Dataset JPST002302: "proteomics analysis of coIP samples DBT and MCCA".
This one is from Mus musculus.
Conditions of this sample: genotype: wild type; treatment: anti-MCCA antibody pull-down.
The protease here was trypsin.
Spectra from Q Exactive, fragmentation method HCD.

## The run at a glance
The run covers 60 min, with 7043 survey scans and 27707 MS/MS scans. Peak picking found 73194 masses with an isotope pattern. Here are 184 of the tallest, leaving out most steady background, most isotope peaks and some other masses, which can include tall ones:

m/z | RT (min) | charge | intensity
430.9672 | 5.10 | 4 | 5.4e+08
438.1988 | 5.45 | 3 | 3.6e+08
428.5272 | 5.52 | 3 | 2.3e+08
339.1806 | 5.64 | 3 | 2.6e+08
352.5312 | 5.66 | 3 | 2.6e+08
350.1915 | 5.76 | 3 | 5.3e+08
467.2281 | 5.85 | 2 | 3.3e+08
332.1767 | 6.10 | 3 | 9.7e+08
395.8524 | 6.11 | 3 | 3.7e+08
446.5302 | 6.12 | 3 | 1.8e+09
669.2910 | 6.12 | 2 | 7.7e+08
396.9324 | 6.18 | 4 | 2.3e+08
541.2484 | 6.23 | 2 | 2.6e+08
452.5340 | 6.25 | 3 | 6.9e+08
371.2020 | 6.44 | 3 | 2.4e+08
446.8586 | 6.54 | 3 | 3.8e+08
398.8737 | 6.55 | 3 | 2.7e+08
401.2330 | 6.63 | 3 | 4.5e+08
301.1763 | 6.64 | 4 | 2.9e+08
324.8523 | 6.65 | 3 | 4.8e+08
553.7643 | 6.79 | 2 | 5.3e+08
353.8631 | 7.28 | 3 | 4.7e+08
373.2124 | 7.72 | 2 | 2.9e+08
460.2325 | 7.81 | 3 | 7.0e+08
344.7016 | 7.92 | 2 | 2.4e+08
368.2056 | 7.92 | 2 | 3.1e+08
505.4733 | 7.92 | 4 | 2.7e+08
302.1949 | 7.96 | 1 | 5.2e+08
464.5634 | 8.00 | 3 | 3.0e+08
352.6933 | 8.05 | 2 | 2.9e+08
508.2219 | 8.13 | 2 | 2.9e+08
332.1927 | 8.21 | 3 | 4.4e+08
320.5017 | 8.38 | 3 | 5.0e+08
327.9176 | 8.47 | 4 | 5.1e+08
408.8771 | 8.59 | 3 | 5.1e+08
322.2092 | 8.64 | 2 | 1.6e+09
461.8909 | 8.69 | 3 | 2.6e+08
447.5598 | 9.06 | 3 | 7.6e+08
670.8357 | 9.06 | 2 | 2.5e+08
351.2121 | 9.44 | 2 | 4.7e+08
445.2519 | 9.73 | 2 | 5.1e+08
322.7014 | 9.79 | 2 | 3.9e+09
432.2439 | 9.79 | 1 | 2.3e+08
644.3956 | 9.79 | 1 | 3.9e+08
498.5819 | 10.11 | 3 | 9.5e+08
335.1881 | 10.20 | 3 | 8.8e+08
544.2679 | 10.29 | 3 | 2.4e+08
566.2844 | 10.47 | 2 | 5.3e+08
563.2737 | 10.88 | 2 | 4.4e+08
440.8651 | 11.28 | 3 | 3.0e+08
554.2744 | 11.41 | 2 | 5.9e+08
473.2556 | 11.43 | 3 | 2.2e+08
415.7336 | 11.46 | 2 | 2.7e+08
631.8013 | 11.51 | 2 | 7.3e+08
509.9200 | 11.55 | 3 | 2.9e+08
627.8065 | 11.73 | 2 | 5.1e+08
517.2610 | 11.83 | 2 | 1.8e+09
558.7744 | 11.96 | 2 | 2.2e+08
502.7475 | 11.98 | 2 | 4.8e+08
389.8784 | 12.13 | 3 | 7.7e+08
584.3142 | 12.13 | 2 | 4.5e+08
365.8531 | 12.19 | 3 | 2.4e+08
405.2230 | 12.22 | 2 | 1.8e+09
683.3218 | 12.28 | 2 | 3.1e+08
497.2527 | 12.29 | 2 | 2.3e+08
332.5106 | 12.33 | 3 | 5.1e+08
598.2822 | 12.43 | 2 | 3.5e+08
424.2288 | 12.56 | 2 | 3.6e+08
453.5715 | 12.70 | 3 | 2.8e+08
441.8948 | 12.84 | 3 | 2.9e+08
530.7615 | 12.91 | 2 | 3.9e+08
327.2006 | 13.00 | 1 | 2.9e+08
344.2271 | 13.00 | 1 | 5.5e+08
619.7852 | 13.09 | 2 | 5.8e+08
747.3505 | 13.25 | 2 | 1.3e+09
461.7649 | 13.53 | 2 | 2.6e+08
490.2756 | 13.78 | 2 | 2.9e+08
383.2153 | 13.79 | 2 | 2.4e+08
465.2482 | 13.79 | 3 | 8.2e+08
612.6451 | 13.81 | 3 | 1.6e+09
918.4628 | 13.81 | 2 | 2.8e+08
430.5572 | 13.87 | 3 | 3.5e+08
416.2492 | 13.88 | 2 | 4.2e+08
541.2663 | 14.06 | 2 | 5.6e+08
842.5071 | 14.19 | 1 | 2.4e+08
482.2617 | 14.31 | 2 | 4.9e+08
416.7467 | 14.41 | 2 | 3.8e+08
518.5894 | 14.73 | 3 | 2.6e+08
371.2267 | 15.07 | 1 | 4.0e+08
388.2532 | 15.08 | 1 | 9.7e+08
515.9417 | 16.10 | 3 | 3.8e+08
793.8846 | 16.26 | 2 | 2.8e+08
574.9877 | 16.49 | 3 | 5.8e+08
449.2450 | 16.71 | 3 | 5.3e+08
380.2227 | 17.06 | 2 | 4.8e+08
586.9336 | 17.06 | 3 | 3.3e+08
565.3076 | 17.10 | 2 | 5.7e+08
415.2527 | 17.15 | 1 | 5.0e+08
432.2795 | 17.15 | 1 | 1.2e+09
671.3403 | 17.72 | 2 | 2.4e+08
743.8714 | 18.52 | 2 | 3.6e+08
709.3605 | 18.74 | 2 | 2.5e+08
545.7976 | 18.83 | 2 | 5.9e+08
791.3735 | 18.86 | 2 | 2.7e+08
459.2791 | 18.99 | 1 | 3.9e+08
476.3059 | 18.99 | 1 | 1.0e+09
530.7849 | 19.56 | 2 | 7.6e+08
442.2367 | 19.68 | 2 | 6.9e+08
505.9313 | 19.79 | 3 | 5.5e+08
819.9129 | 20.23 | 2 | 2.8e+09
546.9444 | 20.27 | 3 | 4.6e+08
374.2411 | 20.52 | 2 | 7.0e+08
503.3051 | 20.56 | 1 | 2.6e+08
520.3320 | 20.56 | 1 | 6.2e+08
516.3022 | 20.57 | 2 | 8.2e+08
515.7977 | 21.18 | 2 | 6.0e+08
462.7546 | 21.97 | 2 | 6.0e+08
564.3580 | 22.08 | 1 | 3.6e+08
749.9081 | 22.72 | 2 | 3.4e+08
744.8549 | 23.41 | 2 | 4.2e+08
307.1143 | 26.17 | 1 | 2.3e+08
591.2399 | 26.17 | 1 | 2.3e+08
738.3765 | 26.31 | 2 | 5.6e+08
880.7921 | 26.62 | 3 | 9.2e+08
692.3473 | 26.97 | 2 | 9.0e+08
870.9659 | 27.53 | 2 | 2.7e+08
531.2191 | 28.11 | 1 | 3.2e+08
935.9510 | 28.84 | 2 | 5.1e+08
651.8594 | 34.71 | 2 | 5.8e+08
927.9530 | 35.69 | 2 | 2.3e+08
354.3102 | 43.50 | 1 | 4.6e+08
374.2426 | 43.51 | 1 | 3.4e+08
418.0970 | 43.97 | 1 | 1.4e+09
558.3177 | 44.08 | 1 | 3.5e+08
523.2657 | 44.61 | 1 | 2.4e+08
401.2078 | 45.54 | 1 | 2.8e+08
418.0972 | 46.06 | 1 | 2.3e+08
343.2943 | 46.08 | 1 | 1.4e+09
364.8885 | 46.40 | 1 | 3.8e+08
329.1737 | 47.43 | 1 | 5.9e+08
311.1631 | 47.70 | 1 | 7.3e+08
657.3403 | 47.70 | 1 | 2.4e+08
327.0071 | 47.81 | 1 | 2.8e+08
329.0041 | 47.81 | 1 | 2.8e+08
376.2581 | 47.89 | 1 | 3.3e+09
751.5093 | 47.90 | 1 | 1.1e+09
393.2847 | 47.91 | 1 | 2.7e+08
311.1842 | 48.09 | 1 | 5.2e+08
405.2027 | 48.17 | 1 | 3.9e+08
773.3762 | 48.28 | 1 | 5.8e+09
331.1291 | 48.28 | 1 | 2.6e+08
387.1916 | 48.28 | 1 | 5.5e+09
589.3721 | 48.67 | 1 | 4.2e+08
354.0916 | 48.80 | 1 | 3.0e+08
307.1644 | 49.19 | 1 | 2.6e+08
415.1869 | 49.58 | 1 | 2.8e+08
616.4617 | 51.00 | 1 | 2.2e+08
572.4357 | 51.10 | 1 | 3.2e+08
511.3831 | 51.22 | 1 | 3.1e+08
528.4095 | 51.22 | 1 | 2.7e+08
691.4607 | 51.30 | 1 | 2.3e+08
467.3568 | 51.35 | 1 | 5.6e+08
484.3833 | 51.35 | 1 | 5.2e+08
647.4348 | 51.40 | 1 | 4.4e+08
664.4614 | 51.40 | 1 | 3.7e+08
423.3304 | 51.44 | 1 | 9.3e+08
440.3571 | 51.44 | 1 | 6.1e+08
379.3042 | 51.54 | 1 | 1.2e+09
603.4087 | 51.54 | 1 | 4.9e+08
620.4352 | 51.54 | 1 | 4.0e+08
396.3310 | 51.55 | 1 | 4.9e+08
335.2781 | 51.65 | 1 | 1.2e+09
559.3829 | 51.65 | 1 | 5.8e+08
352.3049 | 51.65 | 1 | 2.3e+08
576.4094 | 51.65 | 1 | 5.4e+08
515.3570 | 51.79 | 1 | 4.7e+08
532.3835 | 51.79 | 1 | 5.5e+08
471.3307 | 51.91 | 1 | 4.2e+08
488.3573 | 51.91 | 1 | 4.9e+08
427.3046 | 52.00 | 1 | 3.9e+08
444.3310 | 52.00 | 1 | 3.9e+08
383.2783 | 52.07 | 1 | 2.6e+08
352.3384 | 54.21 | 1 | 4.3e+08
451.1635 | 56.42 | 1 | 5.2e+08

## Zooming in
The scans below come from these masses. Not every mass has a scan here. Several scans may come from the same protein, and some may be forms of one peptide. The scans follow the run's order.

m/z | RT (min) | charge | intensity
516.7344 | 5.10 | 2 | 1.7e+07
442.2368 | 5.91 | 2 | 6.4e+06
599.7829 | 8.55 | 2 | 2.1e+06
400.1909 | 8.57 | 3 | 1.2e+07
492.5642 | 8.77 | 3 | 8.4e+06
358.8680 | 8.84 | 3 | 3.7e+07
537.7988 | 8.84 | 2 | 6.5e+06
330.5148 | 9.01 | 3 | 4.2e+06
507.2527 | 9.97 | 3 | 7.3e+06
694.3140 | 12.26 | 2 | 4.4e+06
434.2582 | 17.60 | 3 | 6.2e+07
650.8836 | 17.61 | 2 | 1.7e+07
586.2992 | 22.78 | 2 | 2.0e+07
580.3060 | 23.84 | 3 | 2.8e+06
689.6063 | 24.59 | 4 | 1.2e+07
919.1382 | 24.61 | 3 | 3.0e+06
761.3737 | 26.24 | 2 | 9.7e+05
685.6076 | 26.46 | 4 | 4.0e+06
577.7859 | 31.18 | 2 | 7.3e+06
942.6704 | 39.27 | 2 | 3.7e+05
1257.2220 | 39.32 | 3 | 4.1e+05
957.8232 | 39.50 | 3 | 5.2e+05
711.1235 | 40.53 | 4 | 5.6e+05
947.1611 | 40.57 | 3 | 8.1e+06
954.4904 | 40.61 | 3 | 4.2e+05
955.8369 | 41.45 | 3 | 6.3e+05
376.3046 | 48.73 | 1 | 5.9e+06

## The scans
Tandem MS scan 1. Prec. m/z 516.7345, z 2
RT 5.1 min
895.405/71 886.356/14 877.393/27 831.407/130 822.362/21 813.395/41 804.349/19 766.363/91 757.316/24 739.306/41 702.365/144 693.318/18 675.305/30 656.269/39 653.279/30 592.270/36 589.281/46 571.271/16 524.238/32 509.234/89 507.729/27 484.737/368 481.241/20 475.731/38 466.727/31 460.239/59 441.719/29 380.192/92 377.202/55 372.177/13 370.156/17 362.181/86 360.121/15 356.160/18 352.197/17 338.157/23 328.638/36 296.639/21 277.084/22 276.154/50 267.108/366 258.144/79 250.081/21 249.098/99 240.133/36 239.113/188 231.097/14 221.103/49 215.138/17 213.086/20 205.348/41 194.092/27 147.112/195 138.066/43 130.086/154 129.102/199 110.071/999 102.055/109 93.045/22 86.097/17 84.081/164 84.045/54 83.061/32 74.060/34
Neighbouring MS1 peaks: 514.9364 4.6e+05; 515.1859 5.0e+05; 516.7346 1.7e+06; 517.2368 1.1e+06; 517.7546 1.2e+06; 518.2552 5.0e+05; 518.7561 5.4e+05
Explained peaks: 147.112 y1 +K, 276.154 y2 +E, 377.202 y3 +T, 524.238 y4 +M[Oxidation], 653.279 y5 +E, 766.363 y6 +I, 895.405 y7 +E, 267.108 b2 +HE, 380.192 b3 +I, 509.234 b4 +E, 656.269 b5 +M[Oxidation], 328.638 b5^2, 757.316 b6 +T, 886.356 b7 +E, 129.102 y1-18, 130.086 y1-17, 258.144 y2-18, 460.239 y4-64, 589.281 y5-64, 702.365 y6-64, 831.407 y7-64, 877.393 y7-18, 249.098 b2-18, 362.181 b3-18, 592.270 b5-64, 693.318 b6-64, 739.306 b6-18, 370.156 b6-18^2, 822.362 b7-64, 239.113 a2, 352.197 a3, 481.241 a4, 484.737 precursor-64^2, 507.729 precursor-18^2, 213.086 internal TE-18, 231.097 internal TE, 277.084 internal EM[Oxidation], 372.177 internal EIE, 74.060 T immonium, 84.045 E-18 immonium, 84.081 K-17 immonium, 86.097 L/I immonium, 102.055 E immonium, 110.071 H immonium
Top candidate: HEIEM[Oxidation]TEK
Estimated probability: 99%
Close rivals: none

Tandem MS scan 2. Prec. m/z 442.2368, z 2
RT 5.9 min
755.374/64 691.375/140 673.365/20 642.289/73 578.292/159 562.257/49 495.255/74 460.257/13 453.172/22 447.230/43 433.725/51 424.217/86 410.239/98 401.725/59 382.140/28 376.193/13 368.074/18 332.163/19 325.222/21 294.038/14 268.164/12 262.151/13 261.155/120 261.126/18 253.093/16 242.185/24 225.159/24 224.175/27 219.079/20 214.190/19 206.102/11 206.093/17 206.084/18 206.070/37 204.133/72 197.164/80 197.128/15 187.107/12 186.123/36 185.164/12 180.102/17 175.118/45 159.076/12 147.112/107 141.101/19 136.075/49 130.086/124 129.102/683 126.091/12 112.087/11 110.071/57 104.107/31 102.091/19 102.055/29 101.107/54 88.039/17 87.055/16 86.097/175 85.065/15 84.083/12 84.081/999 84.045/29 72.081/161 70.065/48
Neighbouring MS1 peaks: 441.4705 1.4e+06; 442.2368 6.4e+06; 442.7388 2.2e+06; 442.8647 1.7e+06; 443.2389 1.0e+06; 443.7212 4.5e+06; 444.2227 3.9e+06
Explained peaks: 147.112 y1 +K, 204.133 y2 +G, 261.155 y3 +G, 424.217 y4 +Y, 495.255 y5 +A, 642.289 y6 +M[Oxidation], 755.374 y7 +L, 242.185 b2 +KL, 460.257 b4 +M[Oxidation]A, 129.102 y1-18, 130.086 y1-17, 186.123 y2-18, 187.107 y2-17, 578.292 y6-64, 691.375 y7-64, 224.175 b2-18, 225.159 b2-17, 325.222 b3-64, 332.163 b6-17^2, 673.365 b7-64, 101.107 a1, 214.190 a2, 410.239 precursor-64^2, 433.725 precursor-17^2, 382.140 internal M[Oxidation]AY, 84.081 K-17 immonium, 86.097 L/I immonium, 136.075 Y immonium
Top candidate: KLM[Oxidation]AYGGK
Estimated probability: 99%
Close rivals: none

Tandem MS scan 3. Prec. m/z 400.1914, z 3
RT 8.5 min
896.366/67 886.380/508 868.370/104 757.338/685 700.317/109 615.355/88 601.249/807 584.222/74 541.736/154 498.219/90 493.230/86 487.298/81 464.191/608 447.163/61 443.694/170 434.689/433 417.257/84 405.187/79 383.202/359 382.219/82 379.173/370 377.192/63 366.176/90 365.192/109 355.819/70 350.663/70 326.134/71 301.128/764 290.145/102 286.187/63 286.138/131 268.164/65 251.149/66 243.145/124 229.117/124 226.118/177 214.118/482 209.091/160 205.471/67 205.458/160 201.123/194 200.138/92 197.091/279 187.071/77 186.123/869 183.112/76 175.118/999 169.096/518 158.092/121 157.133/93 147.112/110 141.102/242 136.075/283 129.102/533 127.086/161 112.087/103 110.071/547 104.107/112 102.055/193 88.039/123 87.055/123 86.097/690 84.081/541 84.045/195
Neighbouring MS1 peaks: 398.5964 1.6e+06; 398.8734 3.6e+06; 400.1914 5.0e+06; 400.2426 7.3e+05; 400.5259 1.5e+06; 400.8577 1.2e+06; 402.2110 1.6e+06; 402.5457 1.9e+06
Explained peaks: 175.118 y1 +R, 290.145 y2 +D, 464.191 y3 +C[Propionamide], 601.249 y4 +H, 301.128 y4^2, 700.317 y5 +V, 350.663 y5^2, 757.338 y6 +G, 379.173 y6^2, 886.380 y7 +E, 443.694 y7^2, 493.230 y8^2 +V, 214.118 b2 +VN, 158.092 y1-17, 447.163 y3-17, 584.222 y4-17, 868.370 y7-18, 434.689 y7-18^2, 541.736 y9-17^2, 197.091 b2-17, 186.123 a2, 187.071 internal EG, 201.123 internal VE-28, 229.117 internal VE, 286.138 internal VEG, 84.045 E-18 immonium, 87.055 N immonium, 88.039 D immonium, 102.055 E immonium, 110.071 H immonium, 112.087 R-17 immonium
Top candidate: VNVEGVHC[Propionamide]DR
Estimated probability: 90%
Close rivals: none

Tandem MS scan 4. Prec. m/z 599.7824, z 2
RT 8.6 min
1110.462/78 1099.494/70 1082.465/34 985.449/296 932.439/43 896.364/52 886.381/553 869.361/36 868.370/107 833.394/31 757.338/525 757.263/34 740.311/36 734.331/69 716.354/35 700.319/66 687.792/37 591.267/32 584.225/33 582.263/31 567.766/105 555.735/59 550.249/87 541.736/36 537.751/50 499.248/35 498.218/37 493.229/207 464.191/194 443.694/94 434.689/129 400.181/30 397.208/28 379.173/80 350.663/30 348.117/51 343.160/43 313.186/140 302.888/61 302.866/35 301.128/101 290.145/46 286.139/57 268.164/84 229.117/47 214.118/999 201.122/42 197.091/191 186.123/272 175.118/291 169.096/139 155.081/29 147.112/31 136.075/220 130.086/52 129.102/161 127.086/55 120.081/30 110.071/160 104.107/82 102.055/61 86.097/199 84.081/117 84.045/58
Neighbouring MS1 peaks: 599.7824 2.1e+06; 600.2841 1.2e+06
Same neutral mass as scan 3, at another charge and at about the same time. The peaks in common include that scan's y3, y5, y5^2, y6, y6^2, y7, y7^2 and y8^2.
Explained peaks: 175.118 y1 +R, 290.145 y2 +D, 464.191 y3 +C[Propionamide], 700.319 y5 +VH, 350.663 y5^2, 757.338 y6 +G, 379.173 y6^2, 886.381 y7 +E, 443.694 y7^2, 985.449 y8 +V, 493.229 y8^2, 1099.494 y9 +N, 550.249 y9^2, 214.118 b2 +VN, 313.186 b3 +V, 499.248 b5 +EG, 584.225 y4-17, 740.311 y6-17, 868.370 y7-18, 869.361 y7-17, 434.689 y7-18^2, 1082.465 y9-17, 541.736 y9-17^2, 197.091 b2-17, 186.123 a2, 591.267 precursor-17^2, 201.122 internal VE-28, 229.117 internal VE, 286.139 internal VEG, 343.160 internal NVE, 400.181 internal NVEG, 84.045 E-18 immonium, 102.055 E immonium, 110.071 H immonium
Top candidate: VNVEGVHC[Propionamide]DR
Estimated probability: 90%
Close rivals: none

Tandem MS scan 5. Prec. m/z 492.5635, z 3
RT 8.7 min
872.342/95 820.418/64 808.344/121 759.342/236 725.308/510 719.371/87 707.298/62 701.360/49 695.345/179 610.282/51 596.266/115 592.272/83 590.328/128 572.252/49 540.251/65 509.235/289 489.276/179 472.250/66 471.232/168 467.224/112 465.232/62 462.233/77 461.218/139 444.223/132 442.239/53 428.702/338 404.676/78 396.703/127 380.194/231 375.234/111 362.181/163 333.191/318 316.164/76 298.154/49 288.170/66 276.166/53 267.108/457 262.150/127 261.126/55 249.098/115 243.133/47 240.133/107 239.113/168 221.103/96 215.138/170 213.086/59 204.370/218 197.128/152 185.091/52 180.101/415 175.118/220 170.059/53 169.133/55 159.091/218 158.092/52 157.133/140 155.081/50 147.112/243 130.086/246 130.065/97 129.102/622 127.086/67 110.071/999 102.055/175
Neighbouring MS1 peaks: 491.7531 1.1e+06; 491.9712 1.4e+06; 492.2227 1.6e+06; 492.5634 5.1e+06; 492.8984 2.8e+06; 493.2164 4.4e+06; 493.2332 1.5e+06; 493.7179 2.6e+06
Compared with scan 1, the neutral mass is about 443.21 Da heavier. Shared peaks include scan 1's b2, b3, b4 and y1. Shifted by that mass: scan 1's y2 to 719.371 (y5 here), y3 to 820.418 (y6 here).
Explained peaks: 147.112 y1 +K, 333.191 y2 +W, 462.233 y3 +E, 590.328 y4 +K, 719.371 y5 +E, 820.418 y6 +T, 267.108 b2 +HE, 380.194 b3 +I, 509.235 b4 +E, 572.252 b9^2, 129.102 y1-18, 130.086 y1-17, 316.164 y2-17, 444.223 y3-18, 701.360 y5-18, 249.098 b2-18, 362.181 b3-18, 592.272 b5-64, 239.113 a2, 471.232 precursor-64^3, 215.138 internal EI-28, 243.133 internal EI, 102.055 E immonium, 110.071 H immonium, 159.091 W immonium
Top candidate: HEIEM[Oxidation]TEKEWK
Estimated probability: 99%
Close rivals: none

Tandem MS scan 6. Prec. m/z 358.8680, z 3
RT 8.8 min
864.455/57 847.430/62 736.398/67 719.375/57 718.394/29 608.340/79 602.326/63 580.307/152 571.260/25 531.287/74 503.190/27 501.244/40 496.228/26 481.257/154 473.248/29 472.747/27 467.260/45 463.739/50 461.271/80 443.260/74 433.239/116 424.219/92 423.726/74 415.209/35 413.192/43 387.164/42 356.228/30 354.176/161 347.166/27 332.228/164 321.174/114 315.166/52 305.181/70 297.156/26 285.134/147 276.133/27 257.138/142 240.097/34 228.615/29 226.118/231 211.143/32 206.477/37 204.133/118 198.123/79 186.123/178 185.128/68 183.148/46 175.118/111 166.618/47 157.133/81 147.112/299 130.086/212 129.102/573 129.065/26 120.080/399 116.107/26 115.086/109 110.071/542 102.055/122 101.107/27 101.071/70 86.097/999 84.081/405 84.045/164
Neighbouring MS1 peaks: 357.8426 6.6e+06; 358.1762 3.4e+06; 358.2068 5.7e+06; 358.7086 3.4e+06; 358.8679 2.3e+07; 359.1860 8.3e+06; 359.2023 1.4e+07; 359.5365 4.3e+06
Explained peaks: 147.112 y1 +K, 332.228 y3 +GK, 166.618 y3^2, 461.271 y4 +E, 608.340 y5 +F, 736.398 y6 +Q, 864.455 y7 +Q, 481.257 y8^2 +P, 321.174 y8^3, 211.143 b2 +LP, 467.260 b4 +QQ, 129.102 y1-18, 130.086 y1-17, 443.260 y4-18, 719.375 y6-17, 847.430 y7-17, 423.726 y7-18^2, 424.219 y7-17^2, 472.747 y8-17^2, 183.148 a2, 186.123 internal GK, 198.123 internal PQ-28, 226.118 internal PQ, 276.133 internal QF, 297.156 internal EGK-18, 315.166 internal EGK, 354.176 internal PQQ, 501.244 internal PQQF, 84.045 E-18 immonium, 84.081 K-17 immonium, 86.097 L/I immonium, 101.071 Q immonium, 101.107 K immonium, 102.055 E immonium, 120.080 F immonium, 473.248 y8-17^2 13C
Top candidate: LPQQFEGKK
Estimated probability: 98%
Close rivals: none

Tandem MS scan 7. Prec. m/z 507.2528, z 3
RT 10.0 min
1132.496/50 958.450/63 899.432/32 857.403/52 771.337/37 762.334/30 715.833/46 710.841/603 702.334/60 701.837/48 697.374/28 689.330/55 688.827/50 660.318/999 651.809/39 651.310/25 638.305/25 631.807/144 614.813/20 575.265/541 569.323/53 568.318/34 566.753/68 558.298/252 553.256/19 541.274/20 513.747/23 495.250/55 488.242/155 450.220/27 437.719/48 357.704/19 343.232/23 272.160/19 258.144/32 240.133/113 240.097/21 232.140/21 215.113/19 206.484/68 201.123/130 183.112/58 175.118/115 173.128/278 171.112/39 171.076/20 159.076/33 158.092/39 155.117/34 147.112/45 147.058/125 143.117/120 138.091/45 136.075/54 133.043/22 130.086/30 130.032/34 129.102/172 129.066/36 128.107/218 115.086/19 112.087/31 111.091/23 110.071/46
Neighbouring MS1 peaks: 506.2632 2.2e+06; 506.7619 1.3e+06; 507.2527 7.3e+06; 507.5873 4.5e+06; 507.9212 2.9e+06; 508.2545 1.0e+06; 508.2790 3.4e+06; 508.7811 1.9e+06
Explained peaks: 175.118 y1 +R, 232.140 y2 +G, 558.298 y6, 357.704 y7^2 +R, 437.719 y8^2 +C[Carbamidomethyl], 488.242 y9^2 +T, 575.265 y10^2 +C[Propionamide], 631.807 y11^2 +L, 660.318 y12^2 +G, 710.841 y13^2 +T, 201.123 b2 +VT, 258.144 b3 +G, 158.092 y1-17, 215.113 y2-17, 541.274 y6-17, 697.374 y7-17, 857.403 y8-17, 958.450 y9-17, 1132.496 y10-17, 566.753 y10-17^2, 651.310 y12-18^2, 651.809 y12-17^2, 701.837 y13-18^2, 702.334 y13-17^2, 183.112 b2-18, 240.133 b3-18, 173.128 a2, 129.066 internal GA, 143.117 internal GL-28, 159.076 internal TG, 171.112 internal GL, 272.160 internal TGL, 112.087 R-17 immonium, 133.043 C(cam) immonium
Top candidate: VTGLC[Propionamide]TC[Carbamidomethyl]RPGATGR
Estimated probability: 90%
Close rivals: none

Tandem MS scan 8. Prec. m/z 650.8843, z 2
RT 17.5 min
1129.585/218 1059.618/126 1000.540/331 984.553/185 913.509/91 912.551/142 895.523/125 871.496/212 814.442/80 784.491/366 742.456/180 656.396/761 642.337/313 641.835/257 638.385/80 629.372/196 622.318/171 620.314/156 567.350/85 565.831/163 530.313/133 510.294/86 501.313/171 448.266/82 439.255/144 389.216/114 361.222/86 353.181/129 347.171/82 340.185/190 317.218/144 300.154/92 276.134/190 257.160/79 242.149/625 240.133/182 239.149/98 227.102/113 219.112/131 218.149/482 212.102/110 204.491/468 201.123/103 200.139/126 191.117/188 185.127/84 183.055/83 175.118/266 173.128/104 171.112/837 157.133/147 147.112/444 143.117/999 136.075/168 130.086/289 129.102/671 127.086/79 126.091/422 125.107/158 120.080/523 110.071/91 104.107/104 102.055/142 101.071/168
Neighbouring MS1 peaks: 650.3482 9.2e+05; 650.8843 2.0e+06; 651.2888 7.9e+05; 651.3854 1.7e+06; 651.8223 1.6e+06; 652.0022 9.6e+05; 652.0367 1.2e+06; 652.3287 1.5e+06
Explained peaks: 147.112 y1 +K, 218.149 y2 +A, 317.218 y3 +V, 656.396 y6 +PEI, 784.491 y7 +K, 912.551 y8 +Q, 1059.618 y9 +F, 530.313 y9^2, 565.831 y10^2 +A, 171.112 b2 +GI, 242.149 b3 +A, 389.216 b4 +F, 984.553 b9, 129.102 y1-18, 130.086 y1-17, 200.139 y2-18, 201.123 y2-17, 638.385 y6-18, 895.523 y8-17, 448.266 y8-17^2, 143.117 a2, 361.222 a4, 157.133 internal IA-28, 185.127 internal IA, 191.117 internal AF-28, 219.112 internal AF, 227.102 internal PE, 257.160 internal QK, 276.134 internal FQ, 340.185 internal PEI, 347.171 internal AFQ, 439.255 internal PEIV, 510.294 internal PEIVA, 101.071 Q immonium, 102.055 E immonium, 120.080 F immonium
Top candidate: GIAFQKPEIVAK
Estimated probability: 99%
Close rivals: none

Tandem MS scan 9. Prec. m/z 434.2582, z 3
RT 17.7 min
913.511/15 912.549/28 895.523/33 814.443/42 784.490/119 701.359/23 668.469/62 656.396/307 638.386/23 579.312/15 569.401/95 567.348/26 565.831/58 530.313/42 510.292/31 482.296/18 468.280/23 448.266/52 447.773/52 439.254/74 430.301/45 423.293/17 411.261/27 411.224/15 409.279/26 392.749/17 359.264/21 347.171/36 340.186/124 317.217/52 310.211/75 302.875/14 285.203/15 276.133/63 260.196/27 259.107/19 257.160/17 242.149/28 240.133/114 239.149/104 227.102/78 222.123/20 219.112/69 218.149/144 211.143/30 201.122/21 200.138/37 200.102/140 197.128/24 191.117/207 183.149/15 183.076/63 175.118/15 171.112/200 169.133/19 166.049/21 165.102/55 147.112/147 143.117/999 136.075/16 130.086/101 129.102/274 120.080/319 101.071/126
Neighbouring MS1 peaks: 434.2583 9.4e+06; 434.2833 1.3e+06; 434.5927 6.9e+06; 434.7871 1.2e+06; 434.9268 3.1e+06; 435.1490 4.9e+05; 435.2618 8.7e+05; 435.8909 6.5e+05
Same neutral mass as scan 8, in a different charge state and at about the same time. Recurring here: that scan's y1, y2, y3, y6, y7, y8, y9^2 and y10^2.
Explained peaks: 147.112 y1 +K, 218.149 y2 +A, 317.217 y3 +V, 430.301 y4 +I, 656.396 y6 +PE, 784.490 y7 +K, 392.749 y7^2, 912.549 y8 +Q, 530.313 y9^2 +F, 565.831 y10^2 +A, 171.112 b2 +GI, 242.149 b3 +A, 129.102 y1-18, 130.086 y1-17, 200.138 y2-18, 201.122 y2-17, 638.386 y6-18, 895.523 y8-17, 447.773 y8-18^2, 448.266 y8-17^2, 143.117 a2, 191.117 internal AF-28, 219.112 internal AF, 227.102 internal PE, 257.160 internal QK, 276.133 internal FQ, 340.186 internal PEI, 347.171 internal AFQ, 439.254 internal PEIV, 468.280 internal KPEI, 510.292 internal PEIVA, 101.071 Q immonium, 120.080 F immonium
Top candidate: GIAFQKPEIVAK
Estimated probability: 99%
Close rivals: none

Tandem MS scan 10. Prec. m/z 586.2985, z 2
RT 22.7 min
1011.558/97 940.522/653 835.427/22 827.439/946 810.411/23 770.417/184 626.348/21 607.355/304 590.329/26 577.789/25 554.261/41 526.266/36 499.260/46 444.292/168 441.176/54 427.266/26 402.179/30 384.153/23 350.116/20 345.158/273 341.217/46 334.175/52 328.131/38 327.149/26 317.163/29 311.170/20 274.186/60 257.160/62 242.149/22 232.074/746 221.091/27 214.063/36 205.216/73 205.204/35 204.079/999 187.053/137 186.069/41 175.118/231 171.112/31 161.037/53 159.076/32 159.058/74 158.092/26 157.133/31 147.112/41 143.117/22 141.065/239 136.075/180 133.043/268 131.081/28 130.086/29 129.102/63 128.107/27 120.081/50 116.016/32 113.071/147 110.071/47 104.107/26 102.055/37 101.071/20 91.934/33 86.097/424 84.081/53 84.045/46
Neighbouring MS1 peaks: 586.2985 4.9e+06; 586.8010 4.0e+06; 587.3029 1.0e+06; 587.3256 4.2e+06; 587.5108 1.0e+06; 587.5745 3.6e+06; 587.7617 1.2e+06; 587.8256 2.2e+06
Explained peaks: 175.118 y1 +R, 274.186 y2 +V, 444.292 y4 +GI, 607.355 y5 +Y, 770.417 y6 +Y, 827.439 y7 +G, 940.522 y8 +L, 1011.558 y9 +A, 232.074 b2 +C[Carbamidomethyl]A, 345.158 b3 +L, 402.179 b4 +G, 158.092 y1-17, 257.160 y2-17, 427.266 y4-17, 590.329 y5-17, 810.411 y7-17, 214.063 b2-18, 327.149 b3-18, 133.043 a1, 204.079 a2, 317.163 a3, 577.789 precursor-17^2, 143.117 internal LG-28, 171.112 internal LG, 221.091 internal GY, 242.149 internal ALG, 334.175 internal LGY, 384.153 internal GYY, 441.176 internal GYYG, 86.097 L/I immonium, 136.075 Y immonium
Top candidate: C[Carbamidomethyl]ALGYYGIVR
Estimated probability: 99%
Close rivals: none

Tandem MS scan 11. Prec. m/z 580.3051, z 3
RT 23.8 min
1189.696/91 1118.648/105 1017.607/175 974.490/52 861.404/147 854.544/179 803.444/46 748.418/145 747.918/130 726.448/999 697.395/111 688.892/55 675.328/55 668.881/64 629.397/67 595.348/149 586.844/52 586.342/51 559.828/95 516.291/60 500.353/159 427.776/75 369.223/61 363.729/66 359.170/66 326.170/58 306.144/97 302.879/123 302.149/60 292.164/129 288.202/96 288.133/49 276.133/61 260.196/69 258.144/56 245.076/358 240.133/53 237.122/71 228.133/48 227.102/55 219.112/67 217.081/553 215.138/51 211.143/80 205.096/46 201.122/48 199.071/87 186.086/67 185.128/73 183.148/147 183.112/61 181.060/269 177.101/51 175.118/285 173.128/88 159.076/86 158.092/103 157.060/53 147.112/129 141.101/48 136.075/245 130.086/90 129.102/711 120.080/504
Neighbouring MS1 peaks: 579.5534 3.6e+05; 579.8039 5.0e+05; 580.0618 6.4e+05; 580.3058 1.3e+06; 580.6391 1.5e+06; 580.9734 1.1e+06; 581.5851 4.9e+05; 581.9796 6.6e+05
Explained peaks: 175.118 y1 +R, 288.202 y2 +I, 500.353 y4 +VI, 629.397 y5 +Q[Deamidated], 726.448 y6 +P, 363.729 y6^2, 854.544 y7 +K, 427.776 y7^2, 1017.607 y8 +Y, 1118.648 y9 +T, 559.828 y9^2, 1189.696 y10 +A, 595.348 y10^2, 668.881 y11^2 +F, 697.395 y12^2 +G, 747.918 y13^2 +T, 245.076 b2 +DE, 158.092 y1-17, 586.342 y10-18^2, 217.081 a2, 159.076 internal TG, 177.101 internal GF-28, 205.096 internal GF, 219.112 internal FA, 227.102 internal PQ[Deamidated], 276.133 internal GFA, 288.133 internal TGF-18, 292.164 internal YK, 306.144 internal TGF, 326.170 internal PQ[Deamidated]V, 120.080 F immonium, 136.075 Y immonium, 586.844 y10-18^2 13C, 748.418 y13^2 13C
Top candidate: DETGFATYKPQ[Deamidated]VIIR
Estimated probability: 99%
Close rivals: none

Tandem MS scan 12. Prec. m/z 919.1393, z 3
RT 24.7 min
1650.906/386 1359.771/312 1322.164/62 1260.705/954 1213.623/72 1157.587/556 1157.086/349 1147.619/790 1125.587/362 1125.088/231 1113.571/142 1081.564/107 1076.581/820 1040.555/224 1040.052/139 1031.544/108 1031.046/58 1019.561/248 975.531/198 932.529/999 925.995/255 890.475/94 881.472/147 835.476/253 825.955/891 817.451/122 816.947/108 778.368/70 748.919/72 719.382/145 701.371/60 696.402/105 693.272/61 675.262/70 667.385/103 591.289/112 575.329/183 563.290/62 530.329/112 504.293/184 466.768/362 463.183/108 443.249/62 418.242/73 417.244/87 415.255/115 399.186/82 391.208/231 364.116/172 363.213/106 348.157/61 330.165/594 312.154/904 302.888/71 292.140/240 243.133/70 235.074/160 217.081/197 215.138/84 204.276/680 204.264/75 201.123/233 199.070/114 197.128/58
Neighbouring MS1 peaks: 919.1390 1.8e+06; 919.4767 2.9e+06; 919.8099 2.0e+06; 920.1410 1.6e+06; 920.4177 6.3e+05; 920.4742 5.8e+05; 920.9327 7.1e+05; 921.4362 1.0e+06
Explained peaks: 417.244 y3 +IER, 530.329 y4 +L, 667.385 y5 +H, 835.476 y7 +PA, 418.242 y7^2, 932.529 y8 +P, 466.768 y8^2, 1019.561 y9 +S, 1076.581 y10 +G, 1147.619 y11 +A, 1260.705 y12 +L, 1359.771 y13 +V, 748.919 y14^2 +H, 1650.906 y16 +PG, 825.955 y16^2, 890.475 y17^2 +E, 925.995 y18^2 +A, 975.531 y19^2 +V, 1040.052 y20^2 +E, 1113.571 y21^2 +M[Oxidation], 1157.086 y22^2 +S, 1213.623 y23^2 +I, 201.123 b2 +IS, 330.165 b3 +E, 443.249 b4 +I, 816.947 y16-18^2, 881.472 y17-18^2, 1031.046 y20-18^2, 1031.544 y20-17^2, 1081.564 y21-64^2, 1125.088 y22-64^2, 312.154 b3-18, 415.255 a4, 199.070 internal SE-18, 215.138 internal EI-28, 217.081 internal SE, 235.074 internal SM[Oxidation], 243.133 internal EI, 292.140 internal PGH, 348.157 internal ISM[Oxidation], 364.116 internal SM[Oxidation]E, 391.208 internal PGHV, 463.183 internal SM[Oxidation]EV, 504.293 internal PGHVL, 575.329 internal PGHVLA, 817.451 y16-18^2 13C, 1040.555 y20^2 13C, 1125.587 y22-64^2 13C, 1157.587 y22^2 13C
Top candidate: ISEISM[Oxidation]EVAEPGHVLAGSPPAHLIER
Estimated probability: 99%
Close rivals: none

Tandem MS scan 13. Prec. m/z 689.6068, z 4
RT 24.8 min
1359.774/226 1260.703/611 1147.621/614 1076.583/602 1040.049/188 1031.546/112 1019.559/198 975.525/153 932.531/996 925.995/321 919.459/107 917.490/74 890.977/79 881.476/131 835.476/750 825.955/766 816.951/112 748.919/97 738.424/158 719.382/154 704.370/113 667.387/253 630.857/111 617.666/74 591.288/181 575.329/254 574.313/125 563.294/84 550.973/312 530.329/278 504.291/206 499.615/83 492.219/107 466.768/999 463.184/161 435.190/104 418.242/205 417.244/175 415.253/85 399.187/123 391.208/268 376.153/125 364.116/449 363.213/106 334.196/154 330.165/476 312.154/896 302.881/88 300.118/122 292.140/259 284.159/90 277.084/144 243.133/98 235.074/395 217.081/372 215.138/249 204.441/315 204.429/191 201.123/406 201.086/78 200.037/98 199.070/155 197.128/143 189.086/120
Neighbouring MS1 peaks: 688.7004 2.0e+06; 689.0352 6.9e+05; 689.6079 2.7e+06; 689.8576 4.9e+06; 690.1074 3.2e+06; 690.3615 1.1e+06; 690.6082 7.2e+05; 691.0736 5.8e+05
The same neutral mass as scan 12, in a different charge state and at about the same time. The peaks in common include scan 12's y11, y12, y13, y14^2, y16^2, y18^2, y19^2 and y20^2.
Explained peaks: 417.244 y3 +IER, 530.329 y4 +L, 667.387 y5 +H, 334.196 y5^2, 738.424 y6 +A, 835.476 y7 +P, 418.242 y7^2, 932.531 y8 +P, 466.768 y8^2, 1019.559 y9 +S, 1076.583 y10 +G, 1147.621 y11 +A, 574.313 y11^2, 1260.703 y12 +L, 630.857 y12^2, 1359.774 y13 +V, 748.919 y14^2 +H, 499.615 y14^3, 825.955 y16^2 +PG, 550.973 y16^3, 925.995 y18^2 +AE, 617.666 y18^3, 975.525 y19^2 +V, 1040.049 y20^2 +E, 201.123 b2 +IS, 330.165 b3 +E, 816.951 y16-18^2, 881.476 y17-18^2, 917.490 y18-17^2, 1031.546 y20-17^2, 312.154 b3-18, 189.086 internal SE-28, 199.070 internal SE-18, 201.086 internal AE, 215.138 internal EI-28, 217.081 internal SE, 235.074 internal SM[Oxidation], 243.133 internal EI, 277.084 internal M[Oxidation]E, 292.140 internal PGH, 364.116 internal SM[Oxidation]E, 376.153 internal M[Oxidation]EV, 391.208 internal PGHV, 463.184 internal SM[Oxidation]EV, 504.291 internal PGHVL, 575.329 internal PGHVLA
Top candidate: ISEISM[Oxidation]EVAEPGHVLAGSPPAHLIER
Estimated probability: 99%
Close rivals: none

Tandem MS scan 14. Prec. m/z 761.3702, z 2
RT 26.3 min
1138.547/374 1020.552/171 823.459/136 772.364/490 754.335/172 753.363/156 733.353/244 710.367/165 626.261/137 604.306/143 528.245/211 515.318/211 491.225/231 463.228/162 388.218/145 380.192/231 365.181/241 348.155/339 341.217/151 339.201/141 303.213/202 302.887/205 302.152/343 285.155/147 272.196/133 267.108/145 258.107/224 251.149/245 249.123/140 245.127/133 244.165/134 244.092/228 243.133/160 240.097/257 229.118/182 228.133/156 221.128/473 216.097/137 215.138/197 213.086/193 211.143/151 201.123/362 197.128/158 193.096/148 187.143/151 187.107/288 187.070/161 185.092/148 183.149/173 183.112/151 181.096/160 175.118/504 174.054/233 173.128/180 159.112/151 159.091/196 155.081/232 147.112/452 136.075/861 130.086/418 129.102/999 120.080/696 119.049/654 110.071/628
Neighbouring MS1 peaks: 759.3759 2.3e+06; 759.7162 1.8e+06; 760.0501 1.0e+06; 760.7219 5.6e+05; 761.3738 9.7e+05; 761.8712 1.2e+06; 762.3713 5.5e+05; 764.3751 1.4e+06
Explained peaks: 147.112 y1 +K, 365.181 y2 +W[Dioxidation], 528.245 y3 +Y, 772.364 y5 +PF, 258.107 b2 +QE, 129.102 y1-18, 130.086 y1-17, 348.155 y2-17, 240.097 b2-18, 491.225 b4-17, 604.306 b5-17, 733.353 b6-17, 380.192 internal ELH, 626.261 internal PFYW[Dioxidation], 110.071 H immonium, 120.080 F immonium, 136.075 Y immonium, 159.091 W immonium
Top candidate: QELHLEPFYW[Dioxidation]K
Estimated probability: 90%
Close rivals: none

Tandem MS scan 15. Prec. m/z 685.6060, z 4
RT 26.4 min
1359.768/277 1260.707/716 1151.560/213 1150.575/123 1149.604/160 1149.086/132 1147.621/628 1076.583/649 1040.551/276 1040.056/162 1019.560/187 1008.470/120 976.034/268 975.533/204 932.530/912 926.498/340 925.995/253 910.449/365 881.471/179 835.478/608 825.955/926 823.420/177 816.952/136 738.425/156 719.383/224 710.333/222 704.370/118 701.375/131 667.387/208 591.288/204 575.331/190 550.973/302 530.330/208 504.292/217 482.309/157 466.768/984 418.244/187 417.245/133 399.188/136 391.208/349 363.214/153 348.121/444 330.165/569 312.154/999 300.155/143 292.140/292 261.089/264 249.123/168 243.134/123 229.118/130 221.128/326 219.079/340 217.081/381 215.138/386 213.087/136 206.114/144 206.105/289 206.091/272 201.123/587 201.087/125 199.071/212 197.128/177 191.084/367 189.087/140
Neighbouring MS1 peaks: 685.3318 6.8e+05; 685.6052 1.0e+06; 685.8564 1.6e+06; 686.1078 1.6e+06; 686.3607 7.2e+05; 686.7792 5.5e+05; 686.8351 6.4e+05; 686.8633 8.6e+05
Compared with scan 12, this peptide measures about 16.00 Da lighter. The peaks in common include scan 12's y10, y11, y12, y13, y16^2, y18^2, y19^2 and y20^2. Moved by the same mass, divided by the ion's charge: scan 12's y22^2 to 1149.086.
Explained peaks: 417.245 y3 +IER, 530.330 y4 +L, 667.387 y5 +H, 738.425 y6 +A, 835.478 y7 +P, 418.244 y7^2, 932.530 y8 +P, 466.768 y8^2, 1019.560 y9 +S, 1076.583 y10 +G, 1147.621 y11 +A, 1260.707 y12 +L, 1359.768 y13 +V, 825.955 y16^2 +PGH, 550.973 y16^3, 925.995 y18^2 +AE, 975.533 y19^2 +V, 1040.056 y20^2 +E, 1149.086 y22^2 +SM, 201.123 b2 +IS, 330.165 b3 +E, 816.952 y16-18^2, 881.471 y17-18^2, 312.154 b3-18, 823.420 b16-18^2, 189.087 internal SE-28, 191.084 internal SM-28, 199.071 internal SE-18, 201.087 internal AE, 215.138 internal EI-28, 217.081 internal SE, 219.079 internal SM, 229.118 internal EV, 243.134 internal EI, 261.089 internal ME, 292.140 internal PGH, 300.155 internal EVA, 348.121 internal SME, 391.208 internal PGHV, 504.292 internal PGHVL, 575.331 internal PGHVLA, 926.498 y18^2 13C, 976.034 y19^2 13C, 1040.551 y20^2 13C
Top candidate: ISEISMEVAEPGHVLAGSPPAHLIER
Estimated probability: 99%
Close rivals: none

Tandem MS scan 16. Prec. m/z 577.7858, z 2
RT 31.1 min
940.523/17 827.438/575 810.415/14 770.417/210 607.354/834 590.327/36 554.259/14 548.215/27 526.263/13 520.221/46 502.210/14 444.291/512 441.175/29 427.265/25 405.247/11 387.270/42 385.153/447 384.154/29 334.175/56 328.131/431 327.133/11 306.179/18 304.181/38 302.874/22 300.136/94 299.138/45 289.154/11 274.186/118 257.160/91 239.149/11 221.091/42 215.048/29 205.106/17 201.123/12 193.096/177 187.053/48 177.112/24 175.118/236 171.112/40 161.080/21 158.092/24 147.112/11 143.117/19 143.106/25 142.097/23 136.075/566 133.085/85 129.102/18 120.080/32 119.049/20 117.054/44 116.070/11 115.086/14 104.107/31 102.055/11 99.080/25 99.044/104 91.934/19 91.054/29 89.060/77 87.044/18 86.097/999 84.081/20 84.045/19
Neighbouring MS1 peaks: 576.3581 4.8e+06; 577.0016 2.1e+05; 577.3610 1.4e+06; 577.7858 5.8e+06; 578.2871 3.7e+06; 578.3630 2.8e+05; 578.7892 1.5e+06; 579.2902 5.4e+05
Relative to scan 10, the neutral mass is about 17.03 Da lighter. Recurring here: that scan's y1, y2, y4, y5, y6, y7 and y8. Moved by the same mass: that scan's b2 to 215.048, b3 to 328.131, b4 to 385.153.
Explained peaks: 175.118 y1 +R, 274.186 y2 +V, 387.270 y3 +I, 444.291 y4 +G, 607.354 y5 +Y, 304.181 y5^2, 770.417 y6 +Y, 827.438 y7 +G, 940.523 y8 +L, 215.048 b2 +C[Pyro-carbamidomethyl]A, 328.131 b3 +L, 385.153 b4 +G, 548.215 b5 +Y, 158.092 y1-17, 257.160 y2-17, 427.265 y4-17, 590.327 y5-17, 810.415 y7-17, 187.053 a2, 300.136 a3, 520.221 a5, 143.117 internal LG-28, 171.112 internal LG, 193.096 internal GY-28, 221.091 internal GY, 299.138 internal YY-28, 327.133 internal YY, 334.175 internal LGY, 384.154 internal GYY, 441.175 internal GYYG, 86.097 L/I immonium, 136.075 Y immonium
Top candidate: C[Pyro-carbamidomethyl]ALGYYGIVR
Estimated probability: 75%
Close rivals: none

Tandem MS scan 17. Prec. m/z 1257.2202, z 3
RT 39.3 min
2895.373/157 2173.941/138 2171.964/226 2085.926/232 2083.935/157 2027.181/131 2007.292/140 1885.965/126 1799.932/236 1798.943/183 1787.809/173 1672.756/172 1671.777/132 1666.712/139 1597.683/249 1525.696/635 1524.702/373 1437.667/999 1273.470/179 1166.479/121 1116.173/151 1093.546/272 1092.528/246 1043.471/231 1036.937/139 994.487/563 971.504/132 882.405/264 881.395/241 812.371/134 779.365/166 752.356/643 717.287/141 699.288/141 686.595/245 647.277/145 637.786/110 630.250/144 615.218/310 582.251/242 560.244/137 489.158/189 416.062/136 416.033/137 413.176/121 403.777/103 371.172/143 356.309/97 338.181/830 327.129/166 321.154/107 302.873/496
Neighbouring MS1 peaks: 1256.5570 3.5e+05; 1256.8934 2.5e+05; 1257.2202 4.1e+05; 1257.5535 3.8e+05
Explained peaks: 338.181 y2 +YR, 582.251 y4 +ED, 752.356 y6 +GL, 881.395 y7 +E, 994.487 y8 +L, 1093.546 y9 +V, 1437.667 y12 +PSC[Carbamidomethyl], 1524.702 y13 +S, 1671.777 y14 +F, 2083.935 y18, 1273.470 b11, 321.154 y2-17, 1666.712 b15-17, 327.129 internal PND, 371.172 internal C[Carbamidomethyl]PL, 413.176 internal PSNN, 489.158 internal PC[Carbamidomethyl]AC[Carbamidomethyl], 560.244 internal PSNNF, 615.218 internal PNDC[Carbamidomethyl]Q, 647.277 internal PSNNFS, 882.405 y7 13C, 1525.696 y13 13C
Top candidate: GLPNDC[Carbamidomethyl]QPC[Carbamidomethyl]AC[Carbamidomethyl]PLISPSNNFSPSC[Carbamidomethyl]VLEGLEDYR isolated at M+3
Estimated probability: 25%
Close rivals: GLPN[Deamidated]DC[Carbamidomethyl]QPC[Carbamidomethyl]AC[Carbamidomethyl]PLISPSNNFSPSC[Carbamidomethyl]VLEGLEDYR isolated at M+2 [20%]; GLPNDC[Carbamidomethyl]QPC[Carbamidomethyl]AC[Carbamidomethyl]PLISPSNN[Deamidated]FSPSC[Carbamidomethyl]VLEGLEDYR isolated at M+2 [20%]; GLPNDC[Carbamidomethyl]QPC[Carbamidomethyl]AC[Carbamidomethyl]PLISPSN[Deamidated]NFSPSC[Carbamidomethyl]VLEGLEDYR isolated at M+2 [15%]
Deamidation and a 13C precursor both add about 1 Da.

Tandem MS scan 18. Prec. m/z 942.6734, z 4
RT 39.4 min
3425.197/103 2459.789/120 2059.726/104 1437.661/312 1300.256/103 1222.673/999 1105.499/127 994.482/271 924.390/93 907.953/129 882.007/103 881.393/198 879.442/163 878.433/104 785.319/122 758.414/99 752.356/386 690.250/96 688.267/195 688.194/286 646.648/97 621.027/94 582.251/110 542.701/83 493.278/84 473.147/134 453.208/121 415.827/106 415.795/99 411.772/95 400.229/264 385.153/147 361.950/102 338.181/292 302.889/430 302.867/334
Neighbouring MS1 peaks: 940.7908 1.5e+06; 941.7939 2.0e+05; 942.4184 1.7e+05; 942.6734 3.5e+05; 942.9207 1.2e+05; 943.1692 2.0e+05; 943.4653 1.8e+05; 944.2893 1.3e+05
Explained peaks: 338.181 y2 +YR, 453.208 y3 +D, 582.251 y4 +E, 752.356 y6 +GL, 881.393 y7 +E, 994.482 y8 +L, 1437.661 y12, 785.319 b7
Top candidate: GLPNDC[Carbamidomethyl]QPC[Carbamidomethyl]AC[Carbamidomethyl]PLISPSNNFSPSC[Carbamidomethyl]VLEGLEDYR isolated at M+1
Estimated probability: 85%
Close rivals: none

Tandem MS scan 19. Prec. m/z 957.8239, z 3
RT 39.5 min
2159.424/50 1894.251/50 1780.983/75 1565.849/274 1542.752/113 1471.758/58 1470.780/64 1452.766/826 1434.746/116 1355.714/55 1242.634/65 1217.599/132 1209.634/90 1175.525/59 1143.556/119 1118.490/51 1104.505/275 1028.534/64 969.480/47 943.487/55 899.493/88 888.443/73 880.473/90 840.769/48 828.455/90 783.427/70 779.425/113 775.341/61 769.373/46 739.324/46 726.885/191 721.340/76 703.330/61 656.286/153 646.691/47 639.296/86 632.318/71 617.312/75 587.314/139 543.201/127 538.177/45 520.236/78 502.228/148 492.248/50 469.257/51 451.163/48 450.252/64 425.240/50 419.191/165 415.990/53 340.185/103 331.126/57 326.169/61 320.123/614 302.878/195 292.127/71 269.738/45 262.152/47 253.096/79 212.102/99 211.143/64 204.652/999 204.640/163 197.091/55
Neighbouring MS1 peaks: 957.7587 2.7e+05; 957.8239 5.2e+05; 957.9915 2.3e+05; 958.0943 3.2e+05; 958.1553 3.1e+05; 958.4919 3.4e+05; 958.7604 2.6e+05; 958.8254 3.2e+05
Explained peaks: 450.252 y4, 587.314 y5 +H, 828.455 y7 +LQ, 899.493 y8 +A, 1028.534 y9 +E, 1143.556 y10 +D, 1242.634 y11 +V, 1355.714 y12 +L, 1452.766 y13 +P, 726.885 y13^2, 1565.849 y14 +L, 783.427 y14^2, 320.123 b2 +TW[Dioxidation], 419.191 b3 +V, 520.236 b4 +T, 1434.746 y13-18, 502.228 b4-18, 1175.525 b10-18, 292.127 a2, 211.143 internal LP, 425.240 internal PLVD
Top candidate: TW[Dioxidation]VTLSDEQTILPLVDEALQHTTTK
Estimated probability: 90%
Close rivals: none

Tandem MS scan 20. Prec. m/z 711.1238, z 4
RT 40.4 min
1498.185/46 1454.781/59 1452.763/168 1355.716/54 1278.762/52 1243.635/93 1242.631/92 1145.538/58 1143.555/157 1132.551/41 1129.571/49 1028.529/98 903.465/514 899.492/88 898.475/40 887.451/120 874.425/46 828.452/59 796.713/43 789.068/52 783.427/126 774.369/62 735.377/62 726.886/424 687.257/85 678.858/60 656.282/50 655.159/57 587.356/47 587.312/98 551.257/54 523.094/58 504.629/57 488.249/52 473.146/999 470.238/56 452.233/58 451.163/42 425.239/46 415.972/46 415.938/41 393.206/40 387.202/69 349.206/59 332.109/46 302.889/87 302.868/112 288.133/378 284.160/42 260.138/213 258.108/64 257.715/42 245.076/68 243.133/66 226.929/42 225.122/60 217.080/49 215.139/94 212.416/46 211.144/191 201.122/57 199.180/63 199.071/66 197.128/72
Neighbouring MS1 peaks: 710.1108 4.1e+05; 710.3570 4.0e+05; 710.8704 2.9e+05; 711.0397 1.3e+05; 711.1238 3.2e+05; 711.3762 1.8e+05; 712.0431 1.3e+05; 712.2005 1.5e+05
Explained peaks: 349.206 y3 +TTK, 587.312 y5 +HT, 828.452 y7 +LQ, 899.492 y8 +A, 1028.529 y9 +E, 1143.555 y10 +D, 1242.631 y11 +V, 1355.716 y12 +L, 1452.763 y13 +P, 726.886 y13^2, 783.427 y14^2 +L, 288.133 b2 +TW, 387.202 b3 +V, 488.249 b4 +T, 470.238 b4-18, 260.138 a2, 332.109 internal SDE, 425.239 internal PLVD, 1243.635 y11 13C
Top candidate: TWVTLSDEQTILPLVDEALQHTTTK isolated at M+2
Estimated probability: 98%
Close rivals: none

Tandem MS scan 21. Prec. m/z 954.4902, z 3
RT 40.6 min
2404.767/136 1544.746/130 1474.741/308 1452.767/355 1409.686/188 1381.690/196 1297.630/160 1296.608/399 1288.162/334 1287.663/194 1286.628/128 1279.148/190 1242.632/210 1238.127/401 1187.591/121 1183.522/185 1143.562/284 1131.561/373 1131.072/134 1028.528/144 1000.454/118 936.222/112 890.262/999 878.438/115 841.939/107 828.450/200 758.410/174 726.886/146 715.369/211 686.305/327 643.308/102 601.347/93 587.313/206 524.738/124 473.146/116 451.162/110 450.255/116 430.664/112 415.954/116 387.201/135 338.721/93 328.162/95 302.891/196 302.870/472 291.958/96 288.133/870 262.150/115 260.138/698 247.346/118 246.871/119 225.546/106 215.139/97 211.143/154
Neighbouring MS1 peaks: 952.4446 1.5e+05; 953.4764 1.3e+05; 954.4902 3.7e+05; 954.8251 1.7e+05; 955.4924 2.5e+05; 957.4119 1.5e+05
Compared with scan 19, this peptide measures about 10.00 Da lighter. Recurring here: that scan's y4, y5, y7, y9, y10, y11, y13 and y13^2.
Explained peaks: 450.255 y4, 587.313 y5 +H, 715.369 y6 +Q, 828.450 y7 +L, 1028.528 y9 +EA, 1143.562 y10 +D, 1242.632 y11 +V, 1452.767 y13 +PL, 726.886 y13^2, 1131.072 y20^2, 1238.127 y22^2 +TL, 1287.663 y23^2 +V, 288.133 b2 +TW, 387.201 b3 +V, 1183.522 b10, 1296.608 b11 +I, 1409.686 b12 +L, 1279.148 y23-17^2, 260.138 a2, 1381.690 a12, 211.143 internal LP, 215.139 internal TL, 1288.162 y23^2 13C
Top candidate: TWVTLSDEQTILPLVDEALQHTTTK, carrying a sodium ion in place of a proton (+21.982 Da) at an undetermined site
Estimated probability: 90%
Close rivals: none

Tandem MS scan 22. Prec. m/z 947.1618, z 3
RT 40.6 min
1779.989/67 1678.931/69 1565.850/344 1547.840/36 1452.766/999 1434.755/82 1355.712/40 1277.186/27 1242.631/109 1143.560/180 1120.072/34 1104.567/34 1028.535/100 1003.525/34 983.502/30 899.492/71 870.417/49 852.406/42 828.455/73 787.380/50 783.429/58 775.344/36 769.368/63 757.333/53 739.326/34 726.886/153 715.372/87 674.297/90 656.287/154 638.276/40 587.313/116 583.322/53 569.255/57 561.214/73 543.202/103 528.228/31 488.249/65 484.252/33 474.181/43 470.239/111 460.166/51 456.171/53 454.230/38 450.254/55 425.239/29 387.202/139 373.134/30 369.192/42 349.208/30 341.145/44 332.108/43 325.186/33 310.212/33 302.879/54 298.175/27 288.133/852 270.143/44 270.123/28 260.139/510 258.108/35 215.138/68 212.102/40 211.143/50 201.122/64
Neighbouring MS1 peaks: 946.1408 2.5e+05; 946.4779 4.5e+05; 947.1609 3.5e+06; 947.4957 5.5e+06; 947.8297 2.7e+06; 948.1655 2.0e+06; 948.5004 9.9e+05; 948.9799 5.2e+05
Against scan 21, the neutral mass is about 21.99 Da lighter. Recurring here: scan 21's y5, y6, y7, y9, y10, y11, y13 and y13^2. Moved by the same mass, divided by the ion's charge: scan 21's y20^2 to 1120.072.
Explained peaks: 349.208 y3 +TTK, 450.254 y4 +T, 587.313 y5 +H, 715.372 y6 +Q, 828.455 y7 +L, 899.492 y8 +A, 1028.535 y9 +E, 1143.560 y10 +D, 1242.631 y11 +V, 1355.712 y12 +L, 1452.766 y13 +P, 726.886 y13^2, 1565.850 y14 +L, 783.429 y14^2, 1678.931 y15 +I, 1779.989 y16 +T, 1120.072 y20^2, 288.133 b2 +TW, 387.202 b3 +V, 488.249 b4 +T, 1434.755 y13-18, 1547.840 y14-18, 270.123 b2-18, 369.192 b3-18, 470.239 b4-18, 583.322 b5-18, 260.139 a2, 201.122 internal VT, 211.143 internal LP, 215.138 internal TL, 258.108 internal EQ, 310.212 internal PLV, 332.108 internal SDE, 373.134 internal DEQ, 425.239 internal PLVD, 460.166 internal SDEQ, 474.181 internal DEQT
Top candidate: TWVTLSDEQTILPLVDEALQHTTTK
Estimated probability: 99%
Close rivals: none

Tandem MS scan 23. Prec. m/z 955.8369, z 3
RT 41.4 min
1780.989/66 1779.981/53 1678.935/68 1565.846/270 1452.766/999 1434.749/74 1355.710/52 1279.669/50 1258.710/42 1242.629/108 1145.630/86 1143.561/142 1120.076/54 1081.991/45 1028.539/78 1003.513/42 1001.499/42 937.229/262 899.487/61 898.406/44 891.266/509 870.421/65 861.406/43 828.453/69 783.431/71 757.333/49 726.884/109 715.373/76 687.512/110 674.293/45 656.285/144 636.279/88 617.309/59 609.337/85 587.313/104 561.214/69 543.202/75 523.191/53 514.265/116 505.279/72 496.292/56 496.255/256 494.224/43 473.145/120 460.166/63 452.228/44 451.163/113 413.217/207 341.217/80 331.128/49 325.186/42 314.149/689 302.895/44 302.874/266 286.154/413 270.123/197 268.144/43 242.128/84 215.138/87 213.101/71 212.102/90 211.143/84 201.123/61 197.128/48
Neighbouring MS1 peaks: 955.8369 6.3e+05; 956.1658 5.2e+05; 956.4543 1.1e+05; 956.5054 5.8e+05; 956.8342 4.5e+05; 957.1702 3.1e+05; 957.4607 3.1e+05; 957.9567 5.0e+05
Compared with scan 22, the neutral mass is about 26.03 Da heavier. Recurring here: scan 22's y12, y13, y13^2, y14, y14^2, y15, y16 and y20^2. Moved by the same mass: scan 22's b3 to 413.217, b4 to 514.265.
Explained peaks: 587.313 y5, 715.373 y6 +Q, 828.453 y7 +L, 899.487 y8 +A, 1028.539 y9 +E, 1143.561 y10 +D, 1242.629 y11 +V, 1355.710 y12 +L, 1452.766 y13 +P, 726.884 y13^2, 1565.846 y14 +L, 783.431 y14^2, 1678.935 y15 +I, 1779.981 y16 +T, 1120.076 y20^2, 314.149 b2 +[Delta:H(2)C(2)]-TW, 413.217 b3 +V, 514.265 b4 +T, 1434.749 y13-18, 496.255 b4-18, 609.337 b5-18, 286.154 a2, 197.128 internal TL-18, 201.123 internal VT, 211.143 internal LP, 215.138 internal TL, 460.166 internal SDEQ, 1780.989 y16 13C
Top candidate: [Delta:H(2)C(2)]-TWVTLSDEQTILPLVDEALQHTTTK
Estimated probability: 85%
Close rivals: none

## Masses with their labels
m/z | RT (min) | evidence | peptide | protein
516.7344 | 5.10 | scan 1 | HEIEM[Oxidation]TEK | Lama2
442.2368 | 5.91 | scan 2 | KLM[Oxidation]AYGGK | Lama2
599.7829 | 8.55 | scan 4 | VNVEGVHC[Propionamide]DR | Lama2
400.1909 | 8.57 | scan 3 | VNVEGVHC[Propionamide]DR | Lama2
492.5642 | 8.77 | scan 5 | HEIEM[Oxidation]TEKEWK | Lama2
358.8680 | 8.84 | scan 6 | LPQQFEGKK | Lama2
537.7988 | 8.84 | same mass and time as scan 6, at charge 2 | LPQQFEGKK | Lama2
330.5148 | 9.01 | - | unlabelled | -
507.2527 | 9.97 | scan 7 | VTGLC[Propionamide]TC[Carbamidomethyl]RPGATGR | Lama2
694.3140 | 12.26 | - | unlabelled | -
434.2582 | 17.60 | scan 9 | GIAFQKPEIVAK | Lama2
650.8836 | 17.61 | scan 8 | GIAFQKPEIVAK | Lama2
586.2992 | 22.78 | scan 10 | C[Carbamidomethyl]ALGYYGIVR | Lama2
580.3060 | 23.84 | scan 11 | DETGFATYKPQ[Deamidated]VIIR | Lama2
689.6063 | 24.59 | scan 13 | ISEISM[Oxidation]EVAEPGHVLAGSPPAHLIER | Lama2
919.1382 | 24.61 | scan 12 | ISEISM[Oxidation]EVAEPGHVLAGSPPAHLIER | Lama2
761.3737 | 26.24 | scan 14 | QELHLEPFYW[Dioxidation]K | Lama2
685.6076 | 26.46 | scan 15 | ISEISMEVAEPGHVLAGSPPAHLIER | Lama2
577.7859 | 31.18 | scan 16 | C[Pyro-carbamidomethyl]ALGYYGIVR (uncertain) | Lama2, if the peptide is right
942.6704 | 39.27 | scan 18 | GLPNDC[Carbamidomethyl]QPC[Carbamidomethyl]AC[Carbamidomethyl]PLISPSNNFSPSC[Carbamidomethyl]VLEGLEDYR isolated at M+1 | Lama2
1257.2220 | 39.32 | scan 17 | GLPNDC[Carbamidomethyl]QPC[Carbamidomethyl]AC[Carbamidomethyl]PLISPSNNFSPSC[Carbamidomethyl]VLEGLEDYR isolated at M+3 (uncertain) | Lama2
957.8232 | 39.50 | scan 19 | TW[Dioxidation]VTLSDEQTILPLVDEALQHTTTK | Lama2
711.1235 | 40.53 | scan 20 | TWVTLSDEQTILPLVDEALQHTTTK isolated at M+2 | Lama2
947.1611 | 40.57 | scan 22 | TWVTLSDEQTILPLVDEALQHTTTK | Lama2
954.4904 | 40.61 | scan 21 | TWVTLSDEQTILPLVDEALQHTTTK with a sodium ion in place of a proton (+21.982 Da); the site is not settled | Lama2
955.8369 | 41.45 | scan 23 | [Delta:H(2)C(2)]-TWVTLSDEQTILPLVDEALQHTTTK | Lama2
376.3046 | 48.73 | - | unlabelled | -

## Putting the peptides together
- Scans 1, 2, 3, 4, 5, 6, 7, 8, 9, 10, 11, 12, 13, 14, 15, 17, 18, 19, 20, 21, 22 and 23: 13 peptides of Laminin subunit alpha-2 (Lama2, Q60675). These scans cover residues 1134-1143, 1180-1216, 1222-1248, 1259-1273, 1298-1308, 1350-1375, 1447-1489 and 1538-1551 of its 3118 residues. Scan 16 may belong here too.